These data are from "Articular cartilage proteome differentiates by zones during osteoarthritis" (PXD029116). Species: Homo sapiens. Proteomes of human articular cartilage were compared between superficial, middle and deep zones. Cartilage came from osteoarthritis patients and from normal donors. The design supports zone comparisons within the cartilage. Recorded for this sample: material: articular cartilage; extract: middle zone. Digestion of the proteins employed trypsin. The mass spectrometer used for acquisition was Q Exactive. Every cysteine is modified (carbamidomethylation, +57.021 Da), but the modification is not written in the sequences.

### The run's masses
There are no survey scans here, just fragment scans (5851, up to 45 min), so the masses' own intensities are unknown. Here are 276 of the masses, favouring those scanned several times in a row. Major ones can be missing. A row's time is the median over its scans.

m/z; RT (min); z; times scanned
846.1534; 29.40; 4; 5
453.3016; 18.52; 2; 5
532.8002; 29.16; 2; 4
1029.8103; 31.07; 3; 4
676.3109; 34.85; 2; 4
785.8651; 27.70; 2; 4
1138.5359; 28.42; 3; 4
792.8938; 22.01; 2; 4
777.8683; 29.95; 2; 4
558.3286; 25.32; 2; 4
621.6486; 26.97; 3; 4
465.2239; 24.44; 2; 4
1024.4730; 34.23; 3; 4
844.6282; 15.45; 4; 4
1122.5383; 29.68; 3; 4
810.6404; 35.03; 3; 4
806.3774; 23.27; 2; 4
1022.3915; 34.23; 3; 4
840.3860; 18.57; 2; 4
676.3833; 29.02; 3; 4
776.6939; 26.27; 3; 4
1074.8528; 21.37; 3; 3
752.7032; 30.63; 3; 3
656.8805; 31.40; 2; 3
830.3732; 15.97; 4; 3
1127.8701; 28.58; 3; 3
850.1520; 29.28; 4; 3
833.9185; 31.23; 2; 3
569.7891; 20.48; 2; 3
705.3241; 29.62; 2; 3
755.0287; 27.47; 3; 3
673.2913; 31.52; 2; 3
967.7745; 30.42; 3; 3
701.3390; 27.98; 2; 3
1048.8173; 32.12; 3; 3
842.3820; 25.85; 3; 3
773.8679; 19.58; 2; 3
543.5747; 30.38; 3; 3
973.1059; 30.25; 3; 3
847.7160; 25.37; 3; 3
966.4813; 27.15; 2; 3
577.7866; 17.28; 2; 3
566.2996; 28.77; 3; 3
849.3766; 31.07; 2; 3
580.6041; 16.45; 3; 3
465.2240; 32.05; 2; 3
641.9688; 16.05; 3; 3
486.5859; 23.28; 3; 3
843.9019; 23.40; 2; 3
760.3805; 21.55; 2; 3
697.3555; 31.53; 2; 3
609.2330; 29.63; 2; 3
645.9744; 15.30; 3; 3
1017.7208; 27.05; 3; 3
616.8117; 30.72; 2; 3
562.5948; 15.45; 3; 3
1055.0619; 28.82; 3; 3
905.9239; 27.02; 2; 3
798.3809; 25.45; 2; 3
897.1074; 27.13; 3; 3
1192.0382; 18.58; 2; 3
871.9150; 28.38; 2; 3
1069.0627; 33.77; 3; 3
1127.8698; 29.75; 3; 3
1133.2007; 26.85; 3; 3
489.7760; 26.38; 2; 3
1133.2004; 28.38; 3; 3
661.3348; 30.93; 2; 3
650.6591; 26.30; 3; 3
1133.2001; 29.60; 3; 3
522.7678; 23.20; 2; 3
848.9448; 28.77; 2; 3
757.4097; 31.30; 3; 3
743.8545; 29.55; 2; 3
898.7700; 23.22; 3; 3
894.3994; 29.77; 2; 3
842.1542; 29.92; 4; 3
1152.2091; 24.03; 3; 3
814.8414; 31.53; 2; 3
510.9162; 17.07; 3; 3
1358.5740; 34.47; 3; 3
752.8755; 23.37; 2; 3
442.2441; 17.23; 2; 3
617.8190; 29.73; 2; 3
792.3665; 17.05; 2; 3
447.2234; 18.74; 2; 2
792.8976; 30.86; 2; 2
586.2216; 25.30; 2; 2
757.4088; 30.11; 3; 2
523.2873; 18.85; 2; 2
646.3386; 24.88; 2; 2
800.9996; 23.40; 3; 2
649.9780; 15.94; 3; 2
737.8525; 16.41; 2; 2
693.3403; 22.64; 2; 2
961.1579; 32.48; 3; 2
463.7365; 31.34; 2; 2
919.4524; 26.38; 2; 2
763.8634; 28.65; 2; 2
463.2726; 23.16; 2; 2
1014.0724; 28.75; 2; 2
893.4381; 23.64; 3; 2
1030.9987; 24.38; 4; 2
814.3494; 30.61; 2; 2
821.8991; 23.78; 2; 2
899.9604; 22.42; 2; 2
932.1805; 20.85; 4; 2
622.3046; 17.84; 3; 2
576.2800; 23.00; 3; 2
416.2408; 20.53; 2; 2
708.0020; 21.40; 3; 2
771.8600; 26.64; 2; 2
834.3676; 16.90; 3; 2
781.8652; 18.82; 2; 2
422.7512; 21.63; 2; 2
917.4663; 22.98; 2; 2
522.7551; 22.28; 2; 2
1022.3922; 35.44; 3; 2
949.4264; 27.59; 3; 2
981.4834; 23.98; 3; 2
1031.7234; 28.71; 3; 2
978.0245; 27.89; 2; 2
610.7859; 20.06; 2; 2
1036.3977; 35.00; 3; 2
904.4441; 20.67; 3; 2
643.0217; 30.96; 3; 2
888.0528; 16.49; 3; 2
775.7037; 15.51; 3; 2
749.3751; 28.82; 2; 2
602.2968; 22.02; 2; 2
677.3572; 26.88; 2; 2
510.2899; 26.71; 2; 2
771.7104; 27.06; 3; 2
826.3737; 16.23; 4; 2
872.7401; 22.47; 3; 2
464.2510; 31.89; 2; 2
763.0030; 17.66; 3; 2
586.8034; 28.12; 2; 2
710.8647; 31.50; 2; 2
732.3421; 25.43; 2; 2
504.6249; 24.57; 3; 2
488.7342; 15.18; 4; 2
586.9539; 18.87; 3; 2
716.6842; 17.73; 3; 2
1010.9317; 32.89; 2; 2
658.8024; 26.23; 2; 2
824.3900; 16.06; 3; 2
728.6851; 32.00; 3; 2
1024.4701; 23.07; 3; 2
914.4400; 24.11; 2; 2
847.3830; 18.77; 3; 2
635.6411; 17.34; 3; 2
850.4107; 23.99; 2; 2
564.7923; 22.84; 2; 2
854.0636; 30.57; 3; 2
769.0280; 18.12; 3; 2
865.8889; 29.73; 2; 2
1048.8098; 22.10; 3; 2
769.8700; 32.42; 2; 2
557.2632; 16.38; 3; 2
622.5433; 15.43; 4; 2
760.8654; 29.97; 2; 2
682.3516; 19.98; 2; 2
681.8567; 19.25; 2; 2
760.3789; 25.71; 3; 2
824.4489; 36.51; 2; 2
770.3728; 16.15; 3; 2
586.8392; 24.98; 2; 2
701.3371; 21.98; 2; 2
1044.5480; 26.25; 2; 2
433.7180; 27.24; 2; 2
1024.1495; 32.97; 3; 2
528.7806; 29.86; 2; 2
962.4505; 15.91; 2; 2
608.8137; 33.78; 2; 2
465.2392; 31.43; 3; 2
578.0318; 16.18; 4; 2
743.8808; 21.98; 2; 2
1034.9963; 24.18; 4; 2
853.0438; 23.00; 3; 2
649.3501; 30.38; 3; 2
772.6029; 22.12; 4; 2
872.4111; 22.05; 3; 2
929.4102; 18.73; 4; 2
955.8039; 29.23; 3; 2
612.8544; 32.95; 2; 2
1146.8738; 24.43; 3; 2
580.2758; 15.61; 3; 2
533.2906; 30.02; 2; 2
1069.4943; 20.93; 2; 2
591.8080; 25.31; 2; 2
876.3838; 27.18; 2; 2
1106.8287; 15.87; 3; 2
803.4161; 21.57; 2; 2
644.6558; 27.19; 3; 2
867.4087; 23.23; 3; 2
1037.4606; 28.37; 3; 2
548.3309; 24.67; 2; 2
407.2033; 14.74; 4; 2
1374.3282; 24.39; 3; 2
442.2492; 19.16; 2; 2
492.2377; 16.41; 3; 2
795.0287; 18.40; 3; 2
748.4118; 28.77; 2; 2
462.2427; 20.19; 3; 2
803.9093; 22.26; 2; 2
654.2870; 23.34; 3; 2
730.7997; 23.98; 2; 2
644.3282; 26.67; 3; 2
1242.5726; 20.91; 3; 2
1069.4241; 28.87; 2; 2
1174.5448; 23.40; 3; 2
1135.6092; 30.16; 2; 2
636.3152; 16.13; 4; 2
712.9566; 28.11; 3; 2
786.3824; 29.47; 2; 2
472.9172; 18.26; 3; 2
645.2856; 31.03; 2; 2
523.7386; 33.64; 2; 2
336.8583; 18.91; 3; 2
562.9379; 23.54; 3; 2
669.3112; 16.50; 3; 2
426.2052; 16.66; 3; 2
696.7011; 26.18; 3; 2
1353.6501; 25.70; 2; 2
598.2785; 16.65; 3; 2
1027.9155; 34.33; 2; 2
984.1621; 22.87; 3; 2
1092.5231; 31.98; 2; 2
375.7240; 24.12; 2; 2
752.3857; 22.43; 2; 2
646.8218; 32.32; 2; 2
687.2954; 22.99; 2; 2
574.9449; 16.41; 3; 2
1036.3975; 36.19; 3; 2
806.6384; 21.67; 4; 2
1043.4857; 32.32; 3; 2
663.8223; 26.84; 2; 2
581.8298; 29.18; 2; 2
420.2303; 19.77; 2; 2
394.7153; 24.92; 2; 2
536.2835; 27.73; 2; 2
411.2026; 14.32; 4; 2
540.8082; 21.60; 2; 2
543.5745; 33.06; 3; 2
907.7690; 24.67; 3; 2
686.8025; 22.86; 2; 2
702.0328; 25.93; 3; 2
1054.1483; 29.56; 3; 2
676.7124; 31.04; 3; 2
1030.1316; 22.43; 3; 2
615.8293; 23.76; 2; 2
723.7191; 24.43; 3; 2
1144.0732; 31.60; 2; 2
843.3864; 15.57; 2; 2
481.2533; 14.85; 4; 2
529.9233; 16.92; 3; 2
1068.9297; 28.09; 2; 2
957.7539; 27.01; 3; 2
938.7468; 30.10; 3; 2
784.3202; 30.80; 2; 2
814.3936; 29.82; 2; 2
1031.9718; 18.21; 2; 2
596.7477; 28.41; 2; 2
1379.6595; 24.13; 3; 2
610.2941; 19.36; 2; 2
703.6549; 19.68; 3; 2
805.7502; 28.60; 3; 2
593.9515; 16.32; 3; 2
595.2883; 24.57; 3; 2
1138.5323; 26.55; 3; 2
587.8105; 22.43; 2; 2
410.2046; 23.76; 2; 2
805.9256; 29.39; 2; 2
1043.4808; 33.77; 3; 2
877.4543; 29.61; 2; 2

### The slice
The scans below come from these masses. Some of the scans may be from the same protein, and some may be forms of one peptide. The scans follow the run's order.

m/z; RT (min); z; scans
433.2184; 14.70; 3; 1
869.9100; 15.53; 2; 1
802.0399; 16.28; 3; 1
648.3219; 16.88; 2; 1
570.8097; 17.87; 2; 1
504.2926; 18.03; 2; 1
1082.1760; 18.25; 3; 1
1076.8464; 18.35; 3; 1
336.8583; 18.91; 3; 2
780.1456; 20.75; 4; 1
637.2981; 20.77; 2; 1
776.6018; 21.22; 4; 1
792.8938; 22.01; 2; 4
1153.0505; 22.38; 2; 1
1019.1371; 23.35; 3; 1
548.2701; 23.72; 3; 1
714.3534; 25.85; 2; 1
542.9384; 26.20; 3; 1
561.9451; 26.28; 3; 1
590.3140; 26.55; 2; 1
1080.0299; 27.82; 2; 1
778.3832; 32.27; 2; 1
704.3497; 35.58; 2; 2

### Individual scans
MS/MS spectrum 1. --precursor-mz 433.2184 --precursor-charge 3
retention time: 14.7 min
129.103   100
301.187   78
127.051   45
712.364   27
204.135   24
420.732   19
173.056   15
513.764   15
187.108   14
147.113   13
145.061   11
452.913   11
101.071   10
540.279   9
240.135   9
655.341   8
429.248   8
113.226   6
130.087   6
Hits:
1. GDVGEKGPEGAPGK - secure, 99%
Peak assignments: 147.113 (y1), 204.135 (y2), 301.187 (y3), 429.248 (y5), 655.341 (y7), 712.364 (y8), 420.732 (y9^2), 513.764 (y11^2), 173.056 (b2), 129.103 (y1-18), 130.087 (y1-17), 187.108 (y2-17), 540.279 (y6-18), 145.061 (a2)

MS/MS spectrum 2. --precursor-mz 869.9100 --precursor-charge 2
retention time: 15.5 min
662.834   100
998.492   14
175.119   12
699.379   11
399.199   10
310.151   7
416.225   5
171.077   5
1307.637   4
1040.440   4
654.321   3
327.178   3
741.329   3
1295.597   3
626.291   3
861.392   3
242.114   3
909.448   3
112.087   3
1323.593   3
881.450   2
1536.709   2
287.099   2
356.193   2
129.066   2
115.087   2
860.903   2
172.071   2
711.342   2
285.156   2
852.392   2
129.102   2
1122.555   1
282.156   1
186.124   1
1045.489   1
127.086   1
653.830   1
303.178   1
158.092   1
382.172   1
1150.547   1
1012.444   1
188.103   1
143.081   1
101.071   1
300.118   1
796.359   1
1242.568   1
Hits:
1. GANGDP(+15.99)GRP(+15.99)GEP(+15.99)GLP(+15.99)GAR - uncertain, 40%
2. anything else - uncertain, 60%
Peak assignments: 175.119 (y1), 303.178 (y3), 416.225 (y4), 699.379 (y7), 998.492 (y10), 662.834 (y13^2), 129.066 (b2), 741.329 (b8), 1040.440 (b11), 1323.593 (b14), 158.092 (y1-17), 399.199 (y4-17), 1307.637 (y13-17), 653.830 (y13-18^2), 654.321 (y13-17^2), 711.342 (y14-18^2), 101.071 (a2), 1012.444 (a11), 1295.597 (a14), 860.903 (p-18^2), 861.392 (p-17^2), 143.081 (internal P(+15.99)G-28), 171.077 (internal P(+15.99)G), 172.071 (internal NG), 242.114 (internal P(+15.99)GA), 287.099 (internal NGD), 300.118 (internal P(+15.99)GE), 327.178 (internal P(+15.99)GR), 626.291 (internal P(+15.99)GRP(+15.99)GE), 112.087 (Imm-R-17)

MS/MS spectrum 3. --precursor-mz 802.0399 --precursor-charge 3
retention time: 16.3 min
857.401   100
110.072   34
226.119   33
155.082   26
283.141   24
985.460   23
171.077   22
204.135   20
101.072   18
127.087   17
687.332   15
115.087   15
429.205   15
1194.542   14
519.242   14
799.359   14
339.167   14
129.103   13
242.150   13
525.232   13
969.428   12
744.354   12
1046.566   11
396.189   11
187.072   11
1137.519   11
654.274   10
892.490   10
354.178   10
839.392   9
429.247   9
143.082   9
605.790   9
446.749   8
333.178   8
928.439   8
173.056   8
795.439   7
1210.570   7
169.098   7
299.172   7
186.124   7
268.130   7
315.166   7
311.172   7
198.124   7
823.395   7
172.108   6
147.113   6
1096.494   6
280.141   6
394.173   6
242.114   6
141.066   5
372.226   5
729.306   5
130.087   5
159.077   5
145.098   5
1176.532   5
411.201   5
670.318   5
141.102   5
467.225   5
Hits:
1. GEQGP(+15.99)KGEP(+15.99)GPAGPQGAP(+15.99)GPAGEEGK - favoured, 75%
2. anything else - outside chance, 25%
Peak assignments: 147.113 (y1), 204.135 (y2), 333.178 (y3), 519.242 (y5), 687.332 (y7), 744.354 (y8), 857.401 (y9), 429.205 (y9^2), 928.439 (y10), 985.460 (y11), 1210.570 (y13), 605.790 (y13^2), 187.072 (b2), 670.318 (b7), 799.359 (b8), 969.428 (b10), 1137.519 (b12), 1194.542 (b13), 129.103 (y1-18), 130.087 (y1-17), 186.124 (y2-18), 315.166 (y3-18), 839.392 (y9-18), 1096.494 (y12-17), 525.232 (b11-17^2), 1176.532 (b13-18), 159.077 (a2), 127.087 (internal GP-28), 141.102 (internal PA-28), 143.082 (internal GP(+15.99)-28), 155.082 (internal GP), 169.098 (internal PA), 171.077 (internal GP(+15.99)), 198.124 (internal PQ-28), 226.119 (internal PQ), 242.114 (internal GAP(+15.99)), 242.150 (internal P(+15.99)K), 268.130 (internal P(+15.99)GP), 283.141 (internal GPQ), 299.172 (internal GP(+15.99)K), 339.167 (internal P(+15.99)GPA), 354.178 (internal AGPQ), 396.189 (internal P(+15.99)GPAG), 467.225 (internal PQGAP(+15.99)), 101.072 (Imm-Q)

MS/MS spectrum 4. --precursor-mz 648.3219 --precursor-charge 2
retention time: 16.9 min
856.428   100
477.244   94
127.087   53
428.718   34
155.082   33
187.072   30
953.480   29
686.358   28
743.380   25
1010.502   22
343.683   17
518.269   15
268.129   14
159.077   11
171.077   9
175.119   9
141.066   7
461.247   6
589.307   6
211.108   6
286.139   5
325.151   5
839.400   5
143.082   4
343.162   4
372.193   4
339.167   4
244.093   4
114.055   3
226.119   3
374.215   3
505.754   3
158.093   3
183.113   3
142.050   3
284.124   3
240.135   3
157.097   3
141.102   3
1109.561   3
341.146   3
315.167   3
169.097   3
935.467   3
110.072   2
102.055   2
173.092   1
Hits:
1. GEVGPP(+15.99)GPAGSAGAR - probable, 90%
Peak assignments: 175.119 (y1), 374.215 (y4), 461.247 (y5), 518.269 (y6), 589.307 (y7), 686.358 (y8), 343.683 (y8^2), 743.380 (y9), 372.193 (y9^2), 856.428 (y10), 428.718 (y10^2), 953.480 (y11), 477.244 (y11^2), 1010.502 (y12), 505.754 (y12^2), 1109.561 (y13), 187.072 (b2), 286.139 (b3), 343.162 (b4), 158.093 (y1-17), 839.400 (y10-17), 935.467 (y11-18), 268.129 (b3-18), 325.151 (b4-18), 159.077 (a2), 315.167 (a4), 127.087 (internal GP-28), 141.102 (internal PA-28), 143.082 (internal P(+15.99)G-28), 155.082 (internal GP), 157.097 (internal VG), 169.097 (internal PA), 171.077 (internal P(+15.99)G), 183.113 (internal PP(+15.99)-28), 211.108 (internal PP(+15.99)), 226.119 (internal GPA), 339.167 (internal P(+15.99)GPA), 102.055 (Imm-E)

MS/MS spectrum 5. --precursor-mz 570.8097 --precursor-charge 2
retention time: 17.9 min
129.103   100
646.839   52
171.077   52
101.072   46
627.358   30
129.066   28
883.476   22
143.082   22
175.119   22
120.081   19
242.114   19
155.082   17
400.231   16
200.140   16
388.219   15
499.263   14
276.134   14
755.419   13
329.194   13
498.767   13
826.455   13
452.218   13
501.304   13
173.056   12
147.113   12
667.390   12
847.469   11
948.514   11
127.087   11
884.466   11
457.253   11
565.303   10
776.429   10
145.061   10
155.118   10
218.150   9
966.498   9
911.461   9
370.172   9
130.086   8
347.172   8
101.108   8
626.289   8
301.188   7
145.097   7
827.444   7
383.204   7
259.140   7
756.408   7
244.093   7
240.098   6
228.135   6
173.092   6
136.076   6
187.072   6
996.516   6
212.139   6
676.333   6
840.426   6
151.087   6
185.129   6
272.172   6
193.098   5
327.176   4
Hits:
1. KTAFQISM(+15.99)AK - probable, 90%
Peak assignments: 147.113 (y1), 218.150 (y2), 452.218 (y4), 565.303 (y5), 840.426 (y7), 911.461 (y8), 301.188 (b3), 776.429 (b7), 129.103 (y1-18), 130.086 (y1-17), 200.140 (y2-18), 388.219 (y4-64), 501.304 (y5-64), 676.333 (y6-17), 847.469 (y8-64), 948.514 (y9-64), 212.139 (b2-18), 101.108 (a1), 101.072 (Imm-Q), 120.081 (Imm-F)

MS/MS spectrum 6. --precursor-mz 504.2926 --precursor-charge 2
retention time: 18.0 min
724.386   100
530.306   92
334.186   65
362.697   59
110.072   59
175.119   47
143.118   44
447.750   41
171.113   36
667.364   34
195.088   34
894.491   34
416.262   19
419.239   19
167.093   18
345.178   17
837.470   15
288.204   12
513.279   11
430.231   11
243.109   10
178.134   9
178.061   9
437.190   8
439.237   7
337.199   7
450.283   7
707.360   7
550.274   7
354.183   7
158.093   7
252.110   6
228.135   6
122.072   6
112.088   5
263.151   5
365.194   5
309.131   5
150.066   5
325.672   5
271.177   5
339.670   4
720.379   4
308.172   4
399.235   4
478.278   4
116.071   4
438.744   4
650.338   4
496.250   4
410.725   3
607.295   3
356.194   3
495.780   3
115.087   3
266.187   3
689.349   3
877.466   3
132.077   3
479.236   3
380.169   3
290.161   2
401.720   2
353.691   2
Hits:
1. LGLGHNQIR - secure, 99%
Peak assignments: 175.119 (y1), 288.204 (y2), 416.262 (y3), 530.306 (y4), 667.364 (y5), 334.186 (y5^2), 724.386 (y6), 362.697 (y6^2), 837.470 (y7), 419.239 (y7^2), 894.491 (y8), 447.750 (y8^2), 171.113 (b2), 478.278 (b5), 720.379 (b7), 158.093 (y1-17), 271.177 (y2-17), 399.235 (y3-17), 513.279 (y4-17), 650.338 (y5-17), 325.672 (y5-17^2), 707.360 (y6-17), 354.183 (y6-17^2), 410.725 (y7-17^2), 877.466 (y8-17), 439.237 (y8-17^2), 266.187 (b3-18), 143.118 (a2), 450.283 (a5), 495.780 (p-17^2), 167.093 (internal GH-28), 195.088 (internal GH), 228.135 (internal GLG), 243.109 (internal NQ), 252.110 (internal HN), 308.172 (internal LGH), 309.131 (internal GHN), 356.194 (internal NQI), 365.194 (internal GLGH), 380.169 (internal HNQ), 437.190 (internal GHNQ), 110.072 (Imm-H), 112.088 (Imm-R-17)

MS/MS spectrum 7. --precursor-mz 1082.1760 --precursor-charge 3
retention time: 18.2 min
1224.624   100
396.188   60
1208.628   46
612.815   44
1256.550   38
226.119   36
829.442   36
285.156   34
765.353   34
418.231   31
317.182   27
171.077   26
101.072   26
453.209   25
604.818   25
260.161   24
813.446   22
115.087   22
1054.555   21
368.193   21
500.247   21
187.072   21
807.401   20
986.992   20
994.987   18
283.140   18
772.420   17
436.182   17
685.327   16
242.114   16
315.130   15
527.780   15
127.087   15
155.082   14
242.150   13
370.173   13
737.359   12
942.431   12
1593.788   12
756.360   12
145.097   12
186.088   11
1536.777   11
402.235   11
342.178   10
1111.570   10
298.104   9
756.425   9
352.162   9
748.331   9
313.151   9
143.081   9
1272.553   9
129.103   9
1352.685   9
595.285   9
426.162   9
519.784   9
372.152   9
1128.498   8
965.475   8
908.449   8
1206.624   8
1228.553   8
Hits:
1. GEQGEAGQKGDAGAP(+15.99)GPQGPSGAP(+15.99)GPQGPTGVTGP(+15.99)K - outside chance, 35%
2. anything else - favoured, 65%
Peak assignments: 260.161 (y2), 317.182 (y3), 418.231 (y4), 772.420 (y8), 829.442 (y9), 1054.555 (y11), 527.780 (y11^2), 1111.570 (y12), 1224.624 (y13), 612.815 (y13^2), 1352.685 (y15), 1536.777 (y17), 1593.788 (y18), 994.987 (y22^2), 187.072 (b2), 315.130 (b3), 372.152 (b4), 942.431 (b10), 1128.498 (b12), 1256.550 (b14), 129.103 (y1-18), 242.150 (y2-18), 1206.624 (y13-18), 298.104 (b3-17), 1228.553 (a14), 127.087 (internal GP-28), 143.081 (internal P(+15.99)G-28), 155.082 (internal GP), 171.077 (internal P(+15.99)G), 186.088 (internal QG), 226.119 (internal PQ), 242.114 (internal GAP(+15.99)), 283.140 (internal GPQ), 313.151 (internal AGAP(+15.99)), 370.173 (internal QGPS), 396.188 (internal P(+15.99)GPQ), 453.209 (internal P(+15.99)GPQG), 101.072 (Imm-Q)

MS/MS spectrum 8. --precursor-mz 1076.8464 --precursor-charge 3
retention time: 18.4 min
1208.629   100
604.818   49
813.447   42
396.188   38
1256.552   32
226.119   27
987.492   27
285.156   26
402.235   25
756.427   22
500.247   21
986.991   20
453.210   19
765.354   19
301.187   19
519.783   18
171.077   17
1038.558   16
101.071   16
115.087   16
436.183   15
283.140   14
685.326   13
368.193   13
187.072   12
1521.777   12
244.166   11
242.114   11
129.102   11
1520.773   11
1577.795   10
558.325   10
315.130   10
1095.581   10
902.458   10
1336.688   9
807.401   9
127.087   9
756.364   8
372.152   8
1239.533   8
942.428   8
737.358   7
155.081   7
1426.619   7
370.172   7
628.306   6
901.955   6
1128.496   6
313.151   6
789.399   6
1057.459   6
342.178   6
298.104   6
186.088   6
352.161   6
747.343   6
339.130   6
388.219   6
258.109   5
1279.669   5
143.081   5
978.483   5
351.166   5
Hits:
1. GEQGEAGQKGDAGAP(+15.99)GPQGPSGAP(+15.99)GPQGPTGVTGPK - favoured, 75%
2. anything else - outside chance, 25%
Peak assignments: 244.166 (y2), 301.187 (y3), 402.235 (y4), 558.325 (y6), 756.427 (y8), 813.447 (y9), 1038.558 (y11), 519.783 (y11^2), 1095.581 (y12), 1208.629 (y13), 604.818 (y13^2), 1279.669 (y14), 1336.688 (y15), 1520.773 (y17), 1577.795 (y18), 789.399 (y18^2), 901.955 (y20^2), 986.991 (y22^2), 187.072 (b2), 315.130 (b3), 372.152 (b4), 942.428 (b10), 1057.459 (b11), 1128.496 (b12), 1256.552 (b14), 1426.619 (b16), 129.102 (y1-18), 978.483 (y22-17^2), 298.104 (b3-17), 1239.533 (b14-17), 127.087 (internal GP-28), 143.081 (internal P(+15.99)G-28), 155.081 (internal GP), 171.077 (internal P(+15.99)G), 186.088 (internal QG), 226.119 (internal PQ), 242.114 (internal GAP(+15.99)), 258.109 (internal EQ), 283.140 (internal GPQ), 313.151 (internal AGAP(+15.99)), 370.172 (internal QGPS), 396.188 (internal P(+15.99)GPQ), 453.210 (internal P(+15.99)GPQG), 101.071 (Imm-Q), 902.458 (y20^2 isotope), 987.492 (y22^2 isotope), 1521.777 (y17 isotope)

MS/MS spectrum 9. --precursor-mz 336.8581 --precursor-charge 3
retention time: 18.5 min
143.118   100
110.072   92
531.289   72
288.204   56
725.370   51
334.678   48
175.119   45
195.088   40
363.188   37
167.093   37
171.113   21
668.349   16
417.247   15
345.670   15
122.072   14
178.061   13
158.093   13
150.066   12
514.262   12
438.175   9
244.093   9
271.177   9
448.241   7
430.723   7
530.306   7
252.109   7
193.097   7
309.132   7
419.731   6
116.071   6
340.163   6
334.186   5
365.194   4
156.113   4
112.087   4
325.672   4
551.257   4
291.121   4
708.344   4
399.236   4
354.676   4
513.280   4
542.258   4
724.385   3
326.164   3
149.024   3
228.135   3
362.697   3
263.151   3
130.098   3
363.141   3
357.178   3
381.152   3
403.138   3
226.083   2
Against scan 6, the neutral mass is about 0.98 Da heavier. The peaks in common include scan 6's b2, y1 and y2. Shifted by that mass, divided by the ion's charge: scan 6's y3 to 417.247, y4 to 531.289, y5 to 668.349, y5^2 to 334.678, y6 to 725.370.
Hits:
1. LGLGHNQ(+0.98)IR - secure, 98%
Peak assignments: 175.119 (y1), 288.204 (y2), 417.247 (y3), 531.289 (y4), 668.349 (y5), 334.678 (y5^2), 725.370 (y6), 363.188 (y6^2), 419.731 (y7^2), 448.241 (y8^2), 171.113 (b2), 158.093 (y1-17), 271.177 (y2-17), 399.236 (y3-18), 513.280 (y4-18), 514.262 (y4-17), 326.164 (y5-17^2), 708.344 (y6-17), 354.676 (y6-17^2), 143.118 (a2), 167.093 (internal GH-28), 195.088 (internal GH), 228.135 (internal GLG), 244.093 (internal NQ(+0.98)), 252.109 (internal HN), 309.132 (internal GHN), 357.178 (internal NQ(+0.98)I), 365.194 (internal GLGH), 381.152 (internal HNQ(+0.98)), 438.175 (internal GHNQ(+0.98)), 110.072 (Imm-H), 112.087 (Imm-R-17)

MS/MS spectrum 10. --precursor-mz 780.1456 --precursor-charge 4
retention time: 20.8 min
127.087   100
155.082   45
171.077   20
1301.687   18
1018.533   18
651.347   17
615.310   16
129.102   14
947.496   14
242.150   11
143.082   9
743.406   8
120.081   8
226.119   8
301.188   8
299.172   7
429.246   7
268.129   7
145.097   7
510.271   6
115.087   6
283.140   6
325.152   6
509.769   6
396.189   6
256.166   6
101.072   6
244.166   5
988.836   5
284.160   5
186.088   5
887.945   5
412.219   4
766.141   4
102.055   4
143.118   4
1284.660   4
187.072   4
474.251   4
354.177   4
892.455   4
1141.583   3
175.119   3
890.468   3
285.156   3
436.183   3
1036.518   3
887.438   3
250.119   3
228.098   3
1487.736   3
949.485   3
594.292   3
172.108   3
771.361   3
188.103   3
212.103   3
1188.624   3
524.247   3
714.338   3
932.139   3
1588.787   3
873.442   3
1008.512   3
Hits:
1. GPP(+15.99)GPQGATGPLGP(+15.99)KGQTGEP(+15.99)GIAGFKGEQGPK - uncertain, 55%
2. GPP(+15.99)GPQGATGP(+15.99)LGPKGQTGEP(+15.99)GIAGFKGEQGPK - outside chance, 10%
3. anything else - outside chance, 35%
Peak assignments (first sequence): 244.166 (y2), 301.188 (y3), 429.246 (y4), 615.310 (y6), 743.406 (y7), 890.468 (y8), 947.496 (y9), 474.251 (y9^2), 1018.533 (y10), 509.769 (y10^2), 1301.687 (y13), 651.347 (y13^2), 1588.787 (y16), 887.438 (y18^2), 1036.518 (y21^2), 1284.660 (y27^2), 155.082 (b2), 268.129 (b3), 325.152 (b4), 129.102 (y1-18), 284.160 (y3-17), 412.219 (y4-17), 873.442 (y8-17), 250.119 (b3-18), 127.087 (a2), 143.082 (internal P(+15.99)G-28), 171.077 (internal P(+15.99)G), 186.088 (internal QG), 187.072 (internal GE), 226.119 (internal PQ), 242.150 (internal P(+15.99)K), 283.140 (internal GPQ), 299.172 (internal GP(+15.99)K), 354.177 (internal PQGA), 396.189 (internal P(+15.99)GPQ), 524.247 (internal P(+15.99)GPQGA), 101.072 (Imm-Q), 102.055 (Imm-E), 120.081 (Imm-F), 510.271 (y10^2 isotope), 887.945 (y18^2 isotope)

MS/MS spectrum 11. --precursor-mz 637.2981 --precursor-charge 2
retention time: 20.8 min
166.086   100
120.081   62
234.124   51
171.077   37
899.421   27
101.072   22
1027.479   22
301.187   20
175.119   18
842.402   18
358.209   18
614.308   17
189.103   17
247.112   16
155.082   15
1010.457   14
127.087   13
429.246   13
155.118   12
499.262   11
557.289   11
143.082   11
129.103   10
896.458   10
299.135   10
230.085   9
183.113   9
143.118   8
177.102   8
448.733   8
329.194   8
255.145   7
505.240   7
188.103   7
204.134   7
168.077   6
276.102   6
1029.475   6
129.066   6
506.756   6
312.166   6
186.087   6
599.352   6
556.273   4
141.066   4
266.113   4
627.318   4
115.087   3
Hits:
1. VM(+15.99)QGPMGPMGPR - secure, 99%
Peak assignments: 175.119 (y1), 329.194 (y3), 557.289 (y5), 614.308 (y6), 842.402 (y8), 899.421 (y9), 1027.479 (y10), 247.112 (b2), 255.145 (y2-17), 312.166 (y3-17), 1010.457 (y10-17), 183.113 (b2-64), 101.072 (Imm-Q)

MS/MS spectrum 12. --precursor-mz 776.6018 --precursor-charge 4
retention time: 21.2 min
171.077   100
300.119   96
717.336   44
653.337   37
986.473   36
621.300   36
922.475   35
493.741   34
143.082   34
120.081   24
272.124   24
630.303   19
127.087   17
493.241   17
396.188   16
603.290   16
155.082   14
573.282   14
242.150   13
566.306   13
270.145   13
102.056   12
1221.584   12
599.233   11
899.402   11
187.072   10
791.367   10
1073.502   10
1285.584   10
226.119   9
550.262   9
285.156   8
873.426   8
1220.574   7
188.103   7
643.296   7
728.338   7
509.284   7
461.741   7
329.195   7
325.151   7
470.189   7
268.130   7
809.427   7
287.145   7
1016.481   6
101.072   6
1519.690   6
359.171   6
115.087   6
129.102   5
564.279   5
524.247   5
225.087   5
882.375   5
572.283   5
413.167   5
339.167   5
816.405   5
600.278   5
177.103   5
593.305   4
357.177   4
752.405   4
Hits:
1. GPP(+15.99)GPAGAP(+15.99)GPQGFQGNP(+15.99)GEP(+15.99)GEP(+15.99)GVSGPM(+15.99)GPR - favoured, 70%
2. anything else - outside chance, 30%
Peak assignments: 329.195 (y3), 573.282 (y5), 287.145 (y5^2), 630.303 (y6), 717.336 (y7), 359.171 (y7^2), 816.405 (y8), 873.426 (y9), 986.473 (y10), 493.741 (y10^2), 1285.584 (y13), 643.296 (y13^2), 155.082 (b2), 268.130 (b3), 325.151 (b4), 493.241 (b6), 550.262 (b7), 621.300 (b8), 791.367 (b10), 1016.481 (b12), 1073.502 (b13), 1220.574 (b14), 1519.690 (b17), 509.284 (y5-64), 566.306 (y6-64), 653.337 (y7-64), 752.405 (y8-64), 809.427 (y9-64), 922.475 (y10-64), 461.741 (y10-64^2), 1221.584 (y13-64), 603.290 (b8-18), 127.087 (a2), 593.305 (a8), 143.082 (internal P(+15.99)G-28), 171.077 (internal P(+15.99)G), 187.072 (internal GE), 226.119 (internal PQ), 270.145 (internal P(+15.99)GV), 300.119 (internal P(+15.99)GE), 339.167 (internal P(+15.99)GPA), 357.177 (internal P(+15.99)GVS), 396.188 (internal P(+15.99)GPQ), 413.167 (internal P(+15.99)GEP(+15.99)), 470.189 (internal P(+15.99)GEP(+15.99)G), 599.233 (internal P(+15.99)GEP(+15.99)GE), 600.278 (internal P(+15.99)GPQGF), 101.072 (Imm-Q), 102.056 (Imm-E), 120.081 (Imm-F)

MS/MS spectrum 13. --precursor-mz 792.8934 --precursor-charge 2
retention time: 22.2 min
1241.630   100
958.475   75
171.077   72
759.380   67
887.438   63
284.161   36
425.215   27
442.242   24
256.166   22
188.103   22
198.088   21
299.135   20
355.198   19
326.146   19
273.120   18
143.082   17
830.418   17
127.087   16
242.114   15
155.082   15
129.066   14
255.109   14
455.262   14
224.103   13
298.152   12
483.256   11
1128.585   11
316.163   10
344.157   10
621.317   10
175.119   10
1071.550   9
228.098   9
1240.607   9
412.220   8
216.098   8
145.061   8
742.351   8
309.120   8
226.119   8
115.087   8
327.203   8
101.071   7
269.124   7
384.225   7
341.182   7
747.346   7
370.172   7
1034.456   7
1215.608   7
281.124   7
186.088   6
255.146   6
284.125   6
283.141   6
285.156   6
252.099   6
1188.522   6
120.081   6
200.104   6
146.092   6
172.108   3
Hits:
1. GSAGAP(+15.99)GIAGAP(+15.99)GFP(+15.99)GPR - favoured, 75%
2. anything else - outside chance, 25%
Peak assignments: 175.119 (y1), 442.242 (y4), 759.380 (y7), 830.418 (y8), 887.438 (y9), 958.475 (y10), 1071.550 (y11), 1128.585 (y12), 1241.630 (y13), 621.317 (y13^2), 145.061 (b2), 216.098 (b3), 273.120 (b4), 344.157 (b5), 255.146 (y2-17), 425.215 (y4-17), 742.351 (y7-17), 198.088 (b3-18), 255.109 (b4-18), 326.146 (b5-18), 188.103 (a3), 316.163 (a5), 101.071 (internal AG-28), 127.087 (internal GP-28), 129.066 (internal AG), 143.082 (internal P(+15.99)G-28), 155.082 (internal GP), 171.077 (internal P(+15.99)G), 200.104 (internal AGA), 242.114 (internal GAP(+15.99)), 284.161 (internal P(+15.99)GI), 299.135 (internal GAP(+15.99)G), 355.198 (internal AP(+15.99)GI), 412.220 (internal P(+15.99)GIAG), 483.256 (internal P(+15.99)GIAGA), 120.081 (Imm-F)

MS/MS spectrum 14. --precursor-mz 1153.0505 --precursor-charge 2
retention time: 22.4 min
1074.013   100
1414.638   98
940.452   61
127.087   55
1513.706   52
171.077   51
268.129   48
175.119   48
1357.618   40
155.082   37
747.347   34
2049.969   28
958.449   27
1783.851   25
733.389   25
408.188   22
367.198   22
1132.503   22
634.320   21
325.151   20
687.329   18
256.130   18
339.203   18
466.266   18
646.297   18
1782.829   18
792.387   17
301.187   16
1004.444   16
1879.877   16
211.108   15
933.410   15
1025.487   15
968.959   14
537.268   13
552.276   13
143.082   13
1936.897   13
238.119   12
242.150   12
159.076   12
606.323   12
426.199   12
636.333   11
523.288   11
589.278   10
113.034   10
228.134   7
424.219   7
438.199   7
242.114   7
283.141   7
Hits:
1. TGPP(+15.99)GPP(+15.99)GVVGPQGAAGETGPMGER - favoured, 75%
2. anything else - outside chance, 25%
Peak assignments: 175.119 (y1), 589.278 (y5), 646.297 (y6), 747.347 (y7), 933.410 (y9), 1004.444 (y10), 1132.503 (y12), 1357.618 (y14), 1414.638 (y15), 1513.706 (y16), 1782.829 (y19), 940.452 (y20^2), 968.959 (y21^2), 2049.969 (y22), 1025.487 (y22^2), 1074.013 (y23^2), 159.076 (b2), 256.130 (b3), 426.199 (b5), 792.387 (b9), 238.119 (b3-18), 408.188 (b5-18), 228.134 (a3), 127.087 (internal GP-28), 143.082 (internal AA), 155.082 (internal GP), 171.077 (internal P(+15.99)G), 211.108 (internal PP(+15.99)), 268.129 (internal GPP(+15.99)), 283.141 (internal GPQ), 325.151 (internal GPP(+15.99)G), 367.198 (internal PP(+15.99)GV), 438.199 (internal P(+15.99)GPP(+15.99)G), 466.266 (internal PP(+15.99)GVV), 523.288 (internal PP(+15.99)GVVG), 537.268 (internal P(+15.99)GPP(+15.99)GV)

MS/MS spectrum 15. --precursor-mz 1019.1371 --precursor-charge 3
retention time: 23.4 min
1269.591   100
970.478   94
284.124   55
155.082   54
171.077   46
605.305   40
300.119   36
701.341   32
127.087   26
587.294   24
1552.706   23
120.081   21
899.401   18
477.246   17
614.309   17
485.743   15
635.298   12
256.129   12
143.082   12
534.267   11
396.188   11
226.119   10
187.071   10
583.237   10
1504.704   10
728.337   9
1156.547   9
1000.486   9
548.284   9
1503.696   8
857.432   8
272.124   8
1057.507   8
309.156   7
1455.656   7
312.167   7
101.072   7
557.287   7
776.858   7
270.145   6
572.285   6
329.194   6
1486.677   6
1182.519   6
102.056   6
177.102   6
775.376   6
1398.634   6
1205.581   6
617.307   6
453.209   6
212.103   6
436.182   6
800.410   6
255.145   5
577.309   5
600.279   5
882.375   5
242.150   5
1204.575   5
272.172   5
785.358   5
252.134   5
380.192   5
Hits:
1. GPPGPAGAP(+15.99)GPQGFQGNPGEP(+15.99)GEP(+15.99)GVSGPMGPR - favoured, 70%
2. anything else - outside chance, 30%
Peak assignments: 272.172 (y2), 329.194 (y3), 557.287 (y5), 614.309 (y6), 701.341 (y7), 800.410 (y8), 857.432 (y9), 970.478 (y10), 485.743 (y10^2), 1156.547 (y12), 1269.591 (y13), 635.298 (y13^2), 1398.634 (y14), 1455.656 (y15), 728.337 (y15^2), 1552.706 (y16), 776.858 (y16^2), 155.082 (b2), 252.134 (b3), 309.156 (b4), 477.246 (b6), 534.267 (b7), 605.305 (b8), 775.376 (b10), 1000.486 (b12), 1057.507 (b13), 1204.575 (b14), 1503.696 (b17), 255.145 (y2-17), 312.167 (y3-17), 587.294 (b8-18), 1486.677 (b17-17), 127.087 (a2), 577.309 (a8), 143.082 (internal P(+15.99)G-28), 171.077 (internal P(+15.99)G), 187.071 (internal GE), 212.103 (internal NP), 226.119 (internal PQ), 270.145 (internal P(+15.99)GV), 284.124 (internal PGE), 300.119 (internal GEP(+15.99)), 380.192 (internal PGPAG), 396.188 (internal P(+15.99)GPQ), 453.209 (internal P(+15.99)GPQG), 583.237 (internal PGEP(+15.99)GE), 600.279 (internal P(+15.99)GPQGF), 101.072 (Imm-Q), 102.056 (Imm-E), 120.081 (Imm-F), 1205.581 (b14 isotope), 1504.704 (b17 isotope)

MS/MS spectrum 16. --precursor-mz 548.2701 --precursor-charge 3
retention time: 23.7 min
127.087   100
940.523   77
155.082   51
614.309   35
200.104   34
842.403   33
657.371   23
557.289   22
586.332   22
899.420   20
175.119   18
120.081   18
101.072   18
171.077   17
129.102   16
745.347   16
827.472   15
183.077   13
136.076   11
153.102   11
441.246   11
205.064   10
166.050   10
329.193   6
Against scan 11, this peptide measures about 369.21 Da heavier. Shared peaks include that scan's y1, y3, y5, y6, y8 and y9.
Hits:
1. AQLGVM(+15.99)QGPMGPMGPR - secure, 99%
Peak assignments: 175.119 (y1), 329.193 (y3), 557.289 (y5), 614.309 (y6), 745.347 (y7), 842.403 (y8), 899.420 (y9), 200.104 (b2), 183.077 (b2-17), 101.072 (Imm-Q)

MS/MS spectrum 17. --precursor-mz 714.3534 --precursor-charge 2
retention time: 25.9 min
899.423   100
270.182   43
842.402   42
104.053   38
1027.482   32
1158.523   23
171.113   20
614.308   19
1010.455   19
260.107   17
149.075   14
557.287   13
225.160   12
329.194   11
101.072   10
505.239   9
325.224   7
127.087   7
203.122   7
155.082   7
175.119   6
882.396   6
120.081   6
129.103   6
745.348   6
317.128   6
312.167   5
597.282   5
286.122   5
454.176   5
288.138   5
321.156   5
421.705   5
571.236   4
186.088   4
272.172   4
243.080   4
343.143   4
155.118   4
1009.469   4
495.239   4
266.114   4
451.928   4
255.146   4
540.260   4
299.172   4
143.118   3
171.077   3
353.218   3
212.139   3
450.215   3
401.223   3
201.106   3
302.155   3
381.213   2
Compared with scan 11, this peptide measures about 154.11 Da heavier. Recurring here: that scan's y1, y3, y5, y6, y8, y9 and y10. Shifted by that mass: that scan's b2 to 401.223 (b4 here).
Hits:
1. LGVMQGPMGPMGPR - secure, 99%
Peak assignments: 175.119 (y1), 272.172 (y2), 329.194 (y3), 557.287 (y5), 614.308 (y6), 745.348 (y7), 842.402 (y8), 421.705 (y8^2), 899.423 (y9), 450.215 (y9^2), 1027.482 (y10), 1158.523 (y11), 171.113 (b2), 270.182 (b3), 401.223 (b4), 255.146 (y2-17), 312.167 (y3-17), 540.260 (y5-17), 597.282 (y6-17), 882.396 (y9-17), 1010.455 (y10-17), 143.118 (a2), 127.087 (internal GP-28), 155.082 (internal GP), 186.088 (internal QG), 260.107 (internal MQ), 286.122 (internal GPM), 288.138 (internal GVM), 317.128 (internal MQG), 343.143 (internal GPMG), 571.236 (internal PMGPMG), 101.072 (Imm-Q), 104.053 (Imm-M)

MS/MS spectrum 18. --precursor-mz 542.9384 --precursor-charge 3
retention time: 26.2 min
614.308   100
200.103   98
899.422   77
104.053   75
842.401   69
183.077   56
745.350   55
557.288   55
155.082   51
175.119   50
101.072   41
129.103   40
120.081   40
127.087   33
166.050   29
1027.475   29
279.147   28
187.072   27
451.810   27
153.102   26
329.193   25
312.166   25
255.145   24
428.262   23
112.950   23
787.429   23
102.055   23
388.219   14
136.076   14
Relative to scan 16, the neutral mass is about 16.00 Da lighter. The peaks in common include that scan's b2, y1, y3, y5, y6, y7, y8 and y9.
Hits:
1. AQLGVMQGPMGPMGPR - secure, 99%
Peak assignments: 175.119 (y1), 329.193 (y3), 557.288 (y5), 279.147 (y5^2), 614.308 (y6), 745.350 (y7), 842.401 (y8), 899.422 (y9), 1027.475 (y10), 200.103 (b2), 255.145 (y2-17), 312.166 (y3-17), 183.077 (b2-17), 127.087 (internal GP-28), 155.082 (internal GP), 101.072 (Imm-Q), 104.053 (Imm-M)

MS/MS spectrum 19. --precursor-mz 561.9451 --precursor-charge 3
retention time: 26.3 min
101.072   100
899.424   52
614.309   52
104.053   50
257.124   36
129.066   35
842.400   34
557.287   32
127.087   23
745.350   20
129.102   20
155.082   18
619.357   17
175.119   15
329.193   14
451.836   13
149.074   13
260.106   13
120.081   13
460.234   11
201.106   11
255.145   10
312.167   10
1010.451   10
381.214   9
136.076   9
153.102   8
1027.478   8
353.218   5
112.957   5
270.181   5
Relative to scan 18, the neutral mass is about 57.02 Da heavier. Shared peaks include scan 18's y1, y3, y5, y6, y7, y8, y9 and y10. Shifted by that mass: scan 18's b2 to 257.124 (b3 here).
Hits:
1. GAQLGVMQGPMGPMGPR - secure, 99%
Peak assignments: 175.119 (y1), 329.193 (y3), 460.234 (y4), 557.287 (y5), 614.309 (y6), 745.350 (y7), 842.400 (y8), 899.424 (y9), 1027.478 (y10), 129.066 (b2), 257.124 (b3), 255.145 (y2-17), 312.167 (y3-17), 1010.451 (y10-17), 101.072 (a2), 127.087 (internal GP-28), 155.082 (internal GP), 260.106 (internal MQ), 270.181 (internal LGV), 104.053 (Imm-M)

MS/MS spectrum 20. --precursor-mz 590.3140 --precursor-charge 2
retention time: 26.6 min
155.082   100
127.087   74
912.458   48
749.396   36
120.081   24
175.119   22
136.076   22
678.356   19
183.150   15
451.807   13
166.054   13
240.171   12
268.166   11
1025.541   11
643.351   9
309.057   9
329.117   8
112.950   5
Hits:
1. GPIYAFENLR - secure, 99%
Peak assignments: 175.119 (y1), 678.356 (y5), 749.396 (y6), 912.458 (y7), 1025.541 (y8), 155.082 (b2), 268.166 (b3), 127.087 (a2), 240.171 (a3), 120.081 (Imm-F), 136.076 (Imm-Y)

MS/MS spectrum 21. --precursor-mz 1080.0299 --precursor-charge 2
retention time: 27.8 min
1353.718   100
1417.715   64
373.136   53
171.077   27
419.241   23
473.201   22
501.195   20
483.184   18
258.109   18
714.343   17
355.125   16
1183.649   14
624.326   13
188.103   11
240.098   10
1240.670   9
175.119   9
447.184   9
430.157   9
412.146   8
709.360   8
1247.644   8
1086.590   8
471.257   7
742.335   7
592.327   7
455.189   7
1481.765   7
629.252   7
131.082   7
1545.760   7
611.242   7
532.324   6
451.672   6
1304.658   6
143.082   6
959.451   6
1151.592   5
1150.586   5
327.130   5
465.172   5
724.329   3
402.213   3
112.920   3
Hits:
1. AGLP(+15.99)GSDGAP(+15.99)GPP(+15.99)GTSLM(+15.99)LPFR - outside chance, 35%
2. anything else - favoured, 65%
Peak assignments: 175.119 (y1), 419.241 (y3), 532.324 (y4), 1150.586 (y10), 1247.644 (y11), 624.326 (y11^2), 1304.658 (y12), 1417.715 (y13), 709.360 (y13^2), 1545.760 (y15), 959.451 (y19^2), 742.335 (b9), 402.213 (y3-17), 1086.590 (y10-64), 1183.649 (y11-64), 592.327 (y11-64^2), 1240.670 (y12-64), 1353.718 (y13-64), 1481.765 (y15-64), 724.329 (b9-18), 714.343 (a9), 240.098 (internal P(+15.99)GS-18), 258.109 (internal P(+15.99)GS), 373.136 (internal P(+15.99)GSD), 430.157 (internal P(+15.99)GSDG), 501.195 (internal P(+15.99)GSDGA), 1151.592 (y10 isotope)

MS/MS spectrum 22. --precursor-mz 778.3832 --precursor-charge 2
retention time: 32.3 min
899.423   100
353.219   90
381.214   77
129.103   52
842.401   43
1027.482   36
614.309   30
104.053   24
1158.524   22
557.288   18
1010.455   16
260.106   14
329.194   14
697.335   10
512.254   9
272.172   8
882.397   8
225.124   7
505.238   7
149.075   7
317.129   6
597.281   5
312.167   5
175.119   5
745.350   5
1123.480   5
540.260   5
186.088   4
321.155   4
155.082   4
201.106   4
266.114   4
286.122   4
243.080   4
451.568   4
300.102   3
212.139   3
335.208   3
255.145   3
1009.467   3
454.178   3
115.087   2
Against scan 18, this peptide measures about 71.04 Da lighter. Shared peaks include that scan's y1, y3, y5, y6, y7, y8, y9 and y10.
Hits:
1. QLGVMQGPMGPMGPR - secure, 99%
Peak assignments: 175.119 (y1), 272.172 (y2), 329.194 (y3), 557.288 (y5), 614.309 (y6), 745.350 (y7), 842.401 (y8), 899.423 (y9), 1027.482 (y10), 1158.524 (y11), 255.145 (y2-17), 312.167 (y3-17), 540.260 (y5-17), 597.281 (y6-17), 882.397 (y9-17), 1010.455 (y10-17), 225.124 (b2-17), 381.214 (b4-17), 512.254 (b5-17), 697.335 (b7-17), 155.082 (internal GP), 186.088 (internal QG), 260.106 (internal MQ), 286.122 (internal GPM), 317.129 (internal MQG), 104.053 (Imm-M)

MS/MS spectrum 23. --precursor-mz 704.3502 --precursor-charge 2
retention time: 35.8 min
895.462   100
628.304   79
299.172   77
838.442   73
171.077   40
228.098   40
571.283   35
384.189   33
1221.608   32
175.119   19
Hits:
1. GEP(+15.99)GGVGPIGPP(+15.99)GER - outside chance, 35%
2. anything else - favoured, 65%
Peak assignments: 175.119 (y1), 571.283 (y5), 628.304 (y6), 838.442 (y8), 895.462 (y9), 171.077 (internal P(+15.99)G), 228.098 (internal P(+15.99)GG), 384.189 (internal P(+15.99)GGVG)

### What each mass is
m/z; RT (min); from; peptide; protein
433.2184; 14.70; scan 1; GDVGEKGPEGAPGK; COL2A1
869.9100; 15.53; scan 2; GANGDP(+15.99)GRP(+15.99)GEP(+15.99)GLP(+15.99)GAR (only a guess); COL2A1, if the peptide is right
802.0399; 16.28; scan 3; GEQGP(+15.99)KGEP(+15.99)GPAGPQGAP(+15.99)GPAGEEGK (uncertain); COL2A1, if the peptide is right
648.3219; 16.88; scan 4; GEVGPP(+15.99)GPAGSAGAR; COL2A1
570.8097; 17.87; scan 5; KTAFQISM(+15.99)AK; CILP
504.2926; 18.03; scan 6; LGLGHNQIR; BGN
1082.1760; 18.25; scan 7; GEQGEAGQKGDAGAP(+15.99)GPQGPSGAP(+15.99)GPQGPTGVTGP(+15.99)K (only a guess); COL2A1, if the peptide is right
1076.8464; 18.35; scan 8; GEQGEAGQKGDAGAP(+15.99)GPQGPSGAP(+15.99)GPQGPTGVTGPK (uncertain); COL2A1, if the peptide is right
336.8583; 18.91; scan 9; LGLGHNQ(+0.98)IR; BGN
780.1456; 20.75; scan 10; GPP(+15.99)GPQGATGPLGP(+15.99)KGQTGEP(+15.99)GIAGFKGEQGPK (uncertain); COL2A1, if the peptide is right
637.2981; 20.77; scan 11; VM(+15.99)QGPMGPMGPR; COL2A1
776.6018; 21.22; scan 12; GPP(+15.99)GPAGAP(+15.99)GPQGFQGNP(+15.99)GEP(+15.99)GEP(+15.99)GVSGPM(+15.99)GPR (uncertain); COL2A1, if the peptide is right
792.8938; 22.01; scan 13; GSAGAP(+15.99)GIAGAP(+15.99)GFP(+15.99)GPR (uncertain); COL2A1, if the peptide is right
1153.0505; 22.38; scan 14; TGPP(+15.99)GPP(+15.99)GVVGPQGAAGETGPMGER (uncertain); COL11A2, if the peptide is right
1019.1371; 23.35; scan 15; GPPGPAGAP(+15.99)GPQGFQGNPGEP(+15.99)GEP(+15.99)GVSGPMGPR (uncertain); COL2A1, if the peptide is right
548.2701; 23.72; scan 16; AQLGVM(+15.99)QGPMGPMGPR; COL2A1
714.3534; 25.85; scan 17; LGVMQGPMGPMGPR; COL2A1
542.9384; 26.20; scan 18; AQLGVMQGPMGPMGPR; COL2A1
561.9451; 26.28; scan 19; GAQLGVMQGPMGPMGPR; COL2A1
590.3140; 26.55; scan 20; GPIYAFENLR; CILP
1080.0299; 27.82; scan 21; AGLP(+15.99)GSDGAP(+15.99)GPP(+15.99)GTSLM(+15.99)LPFR (only a guess); COL11A2, if the peptide is right
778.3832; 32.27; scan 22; QLGVMQGPMGPMGPR; COL2A1
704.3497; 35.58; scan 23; GEP(+15.99)GGVGPIGPP(+15.99)GER (only a guess); COL2A1, if the peptide is right

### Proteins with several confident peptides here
- Scans 1, 4, 11, 16, 17, 18, 19 and 22: 7 peptides of Collagen alpha-1(II) chain (COL2A1, P02458). These scans cover residues 193-209, 768-781 and 804-818 of its 1487 residues. Scans 2, 3, 7, 8, 10, 12, 13, 15 and 23 may belong here too.
- Scans 5 and 20: 2 peptides of Cartilage intermediate layer protein 1 (CILP, O75339). These scans cover residues 871-880 and 891-900 of its 1184 residues.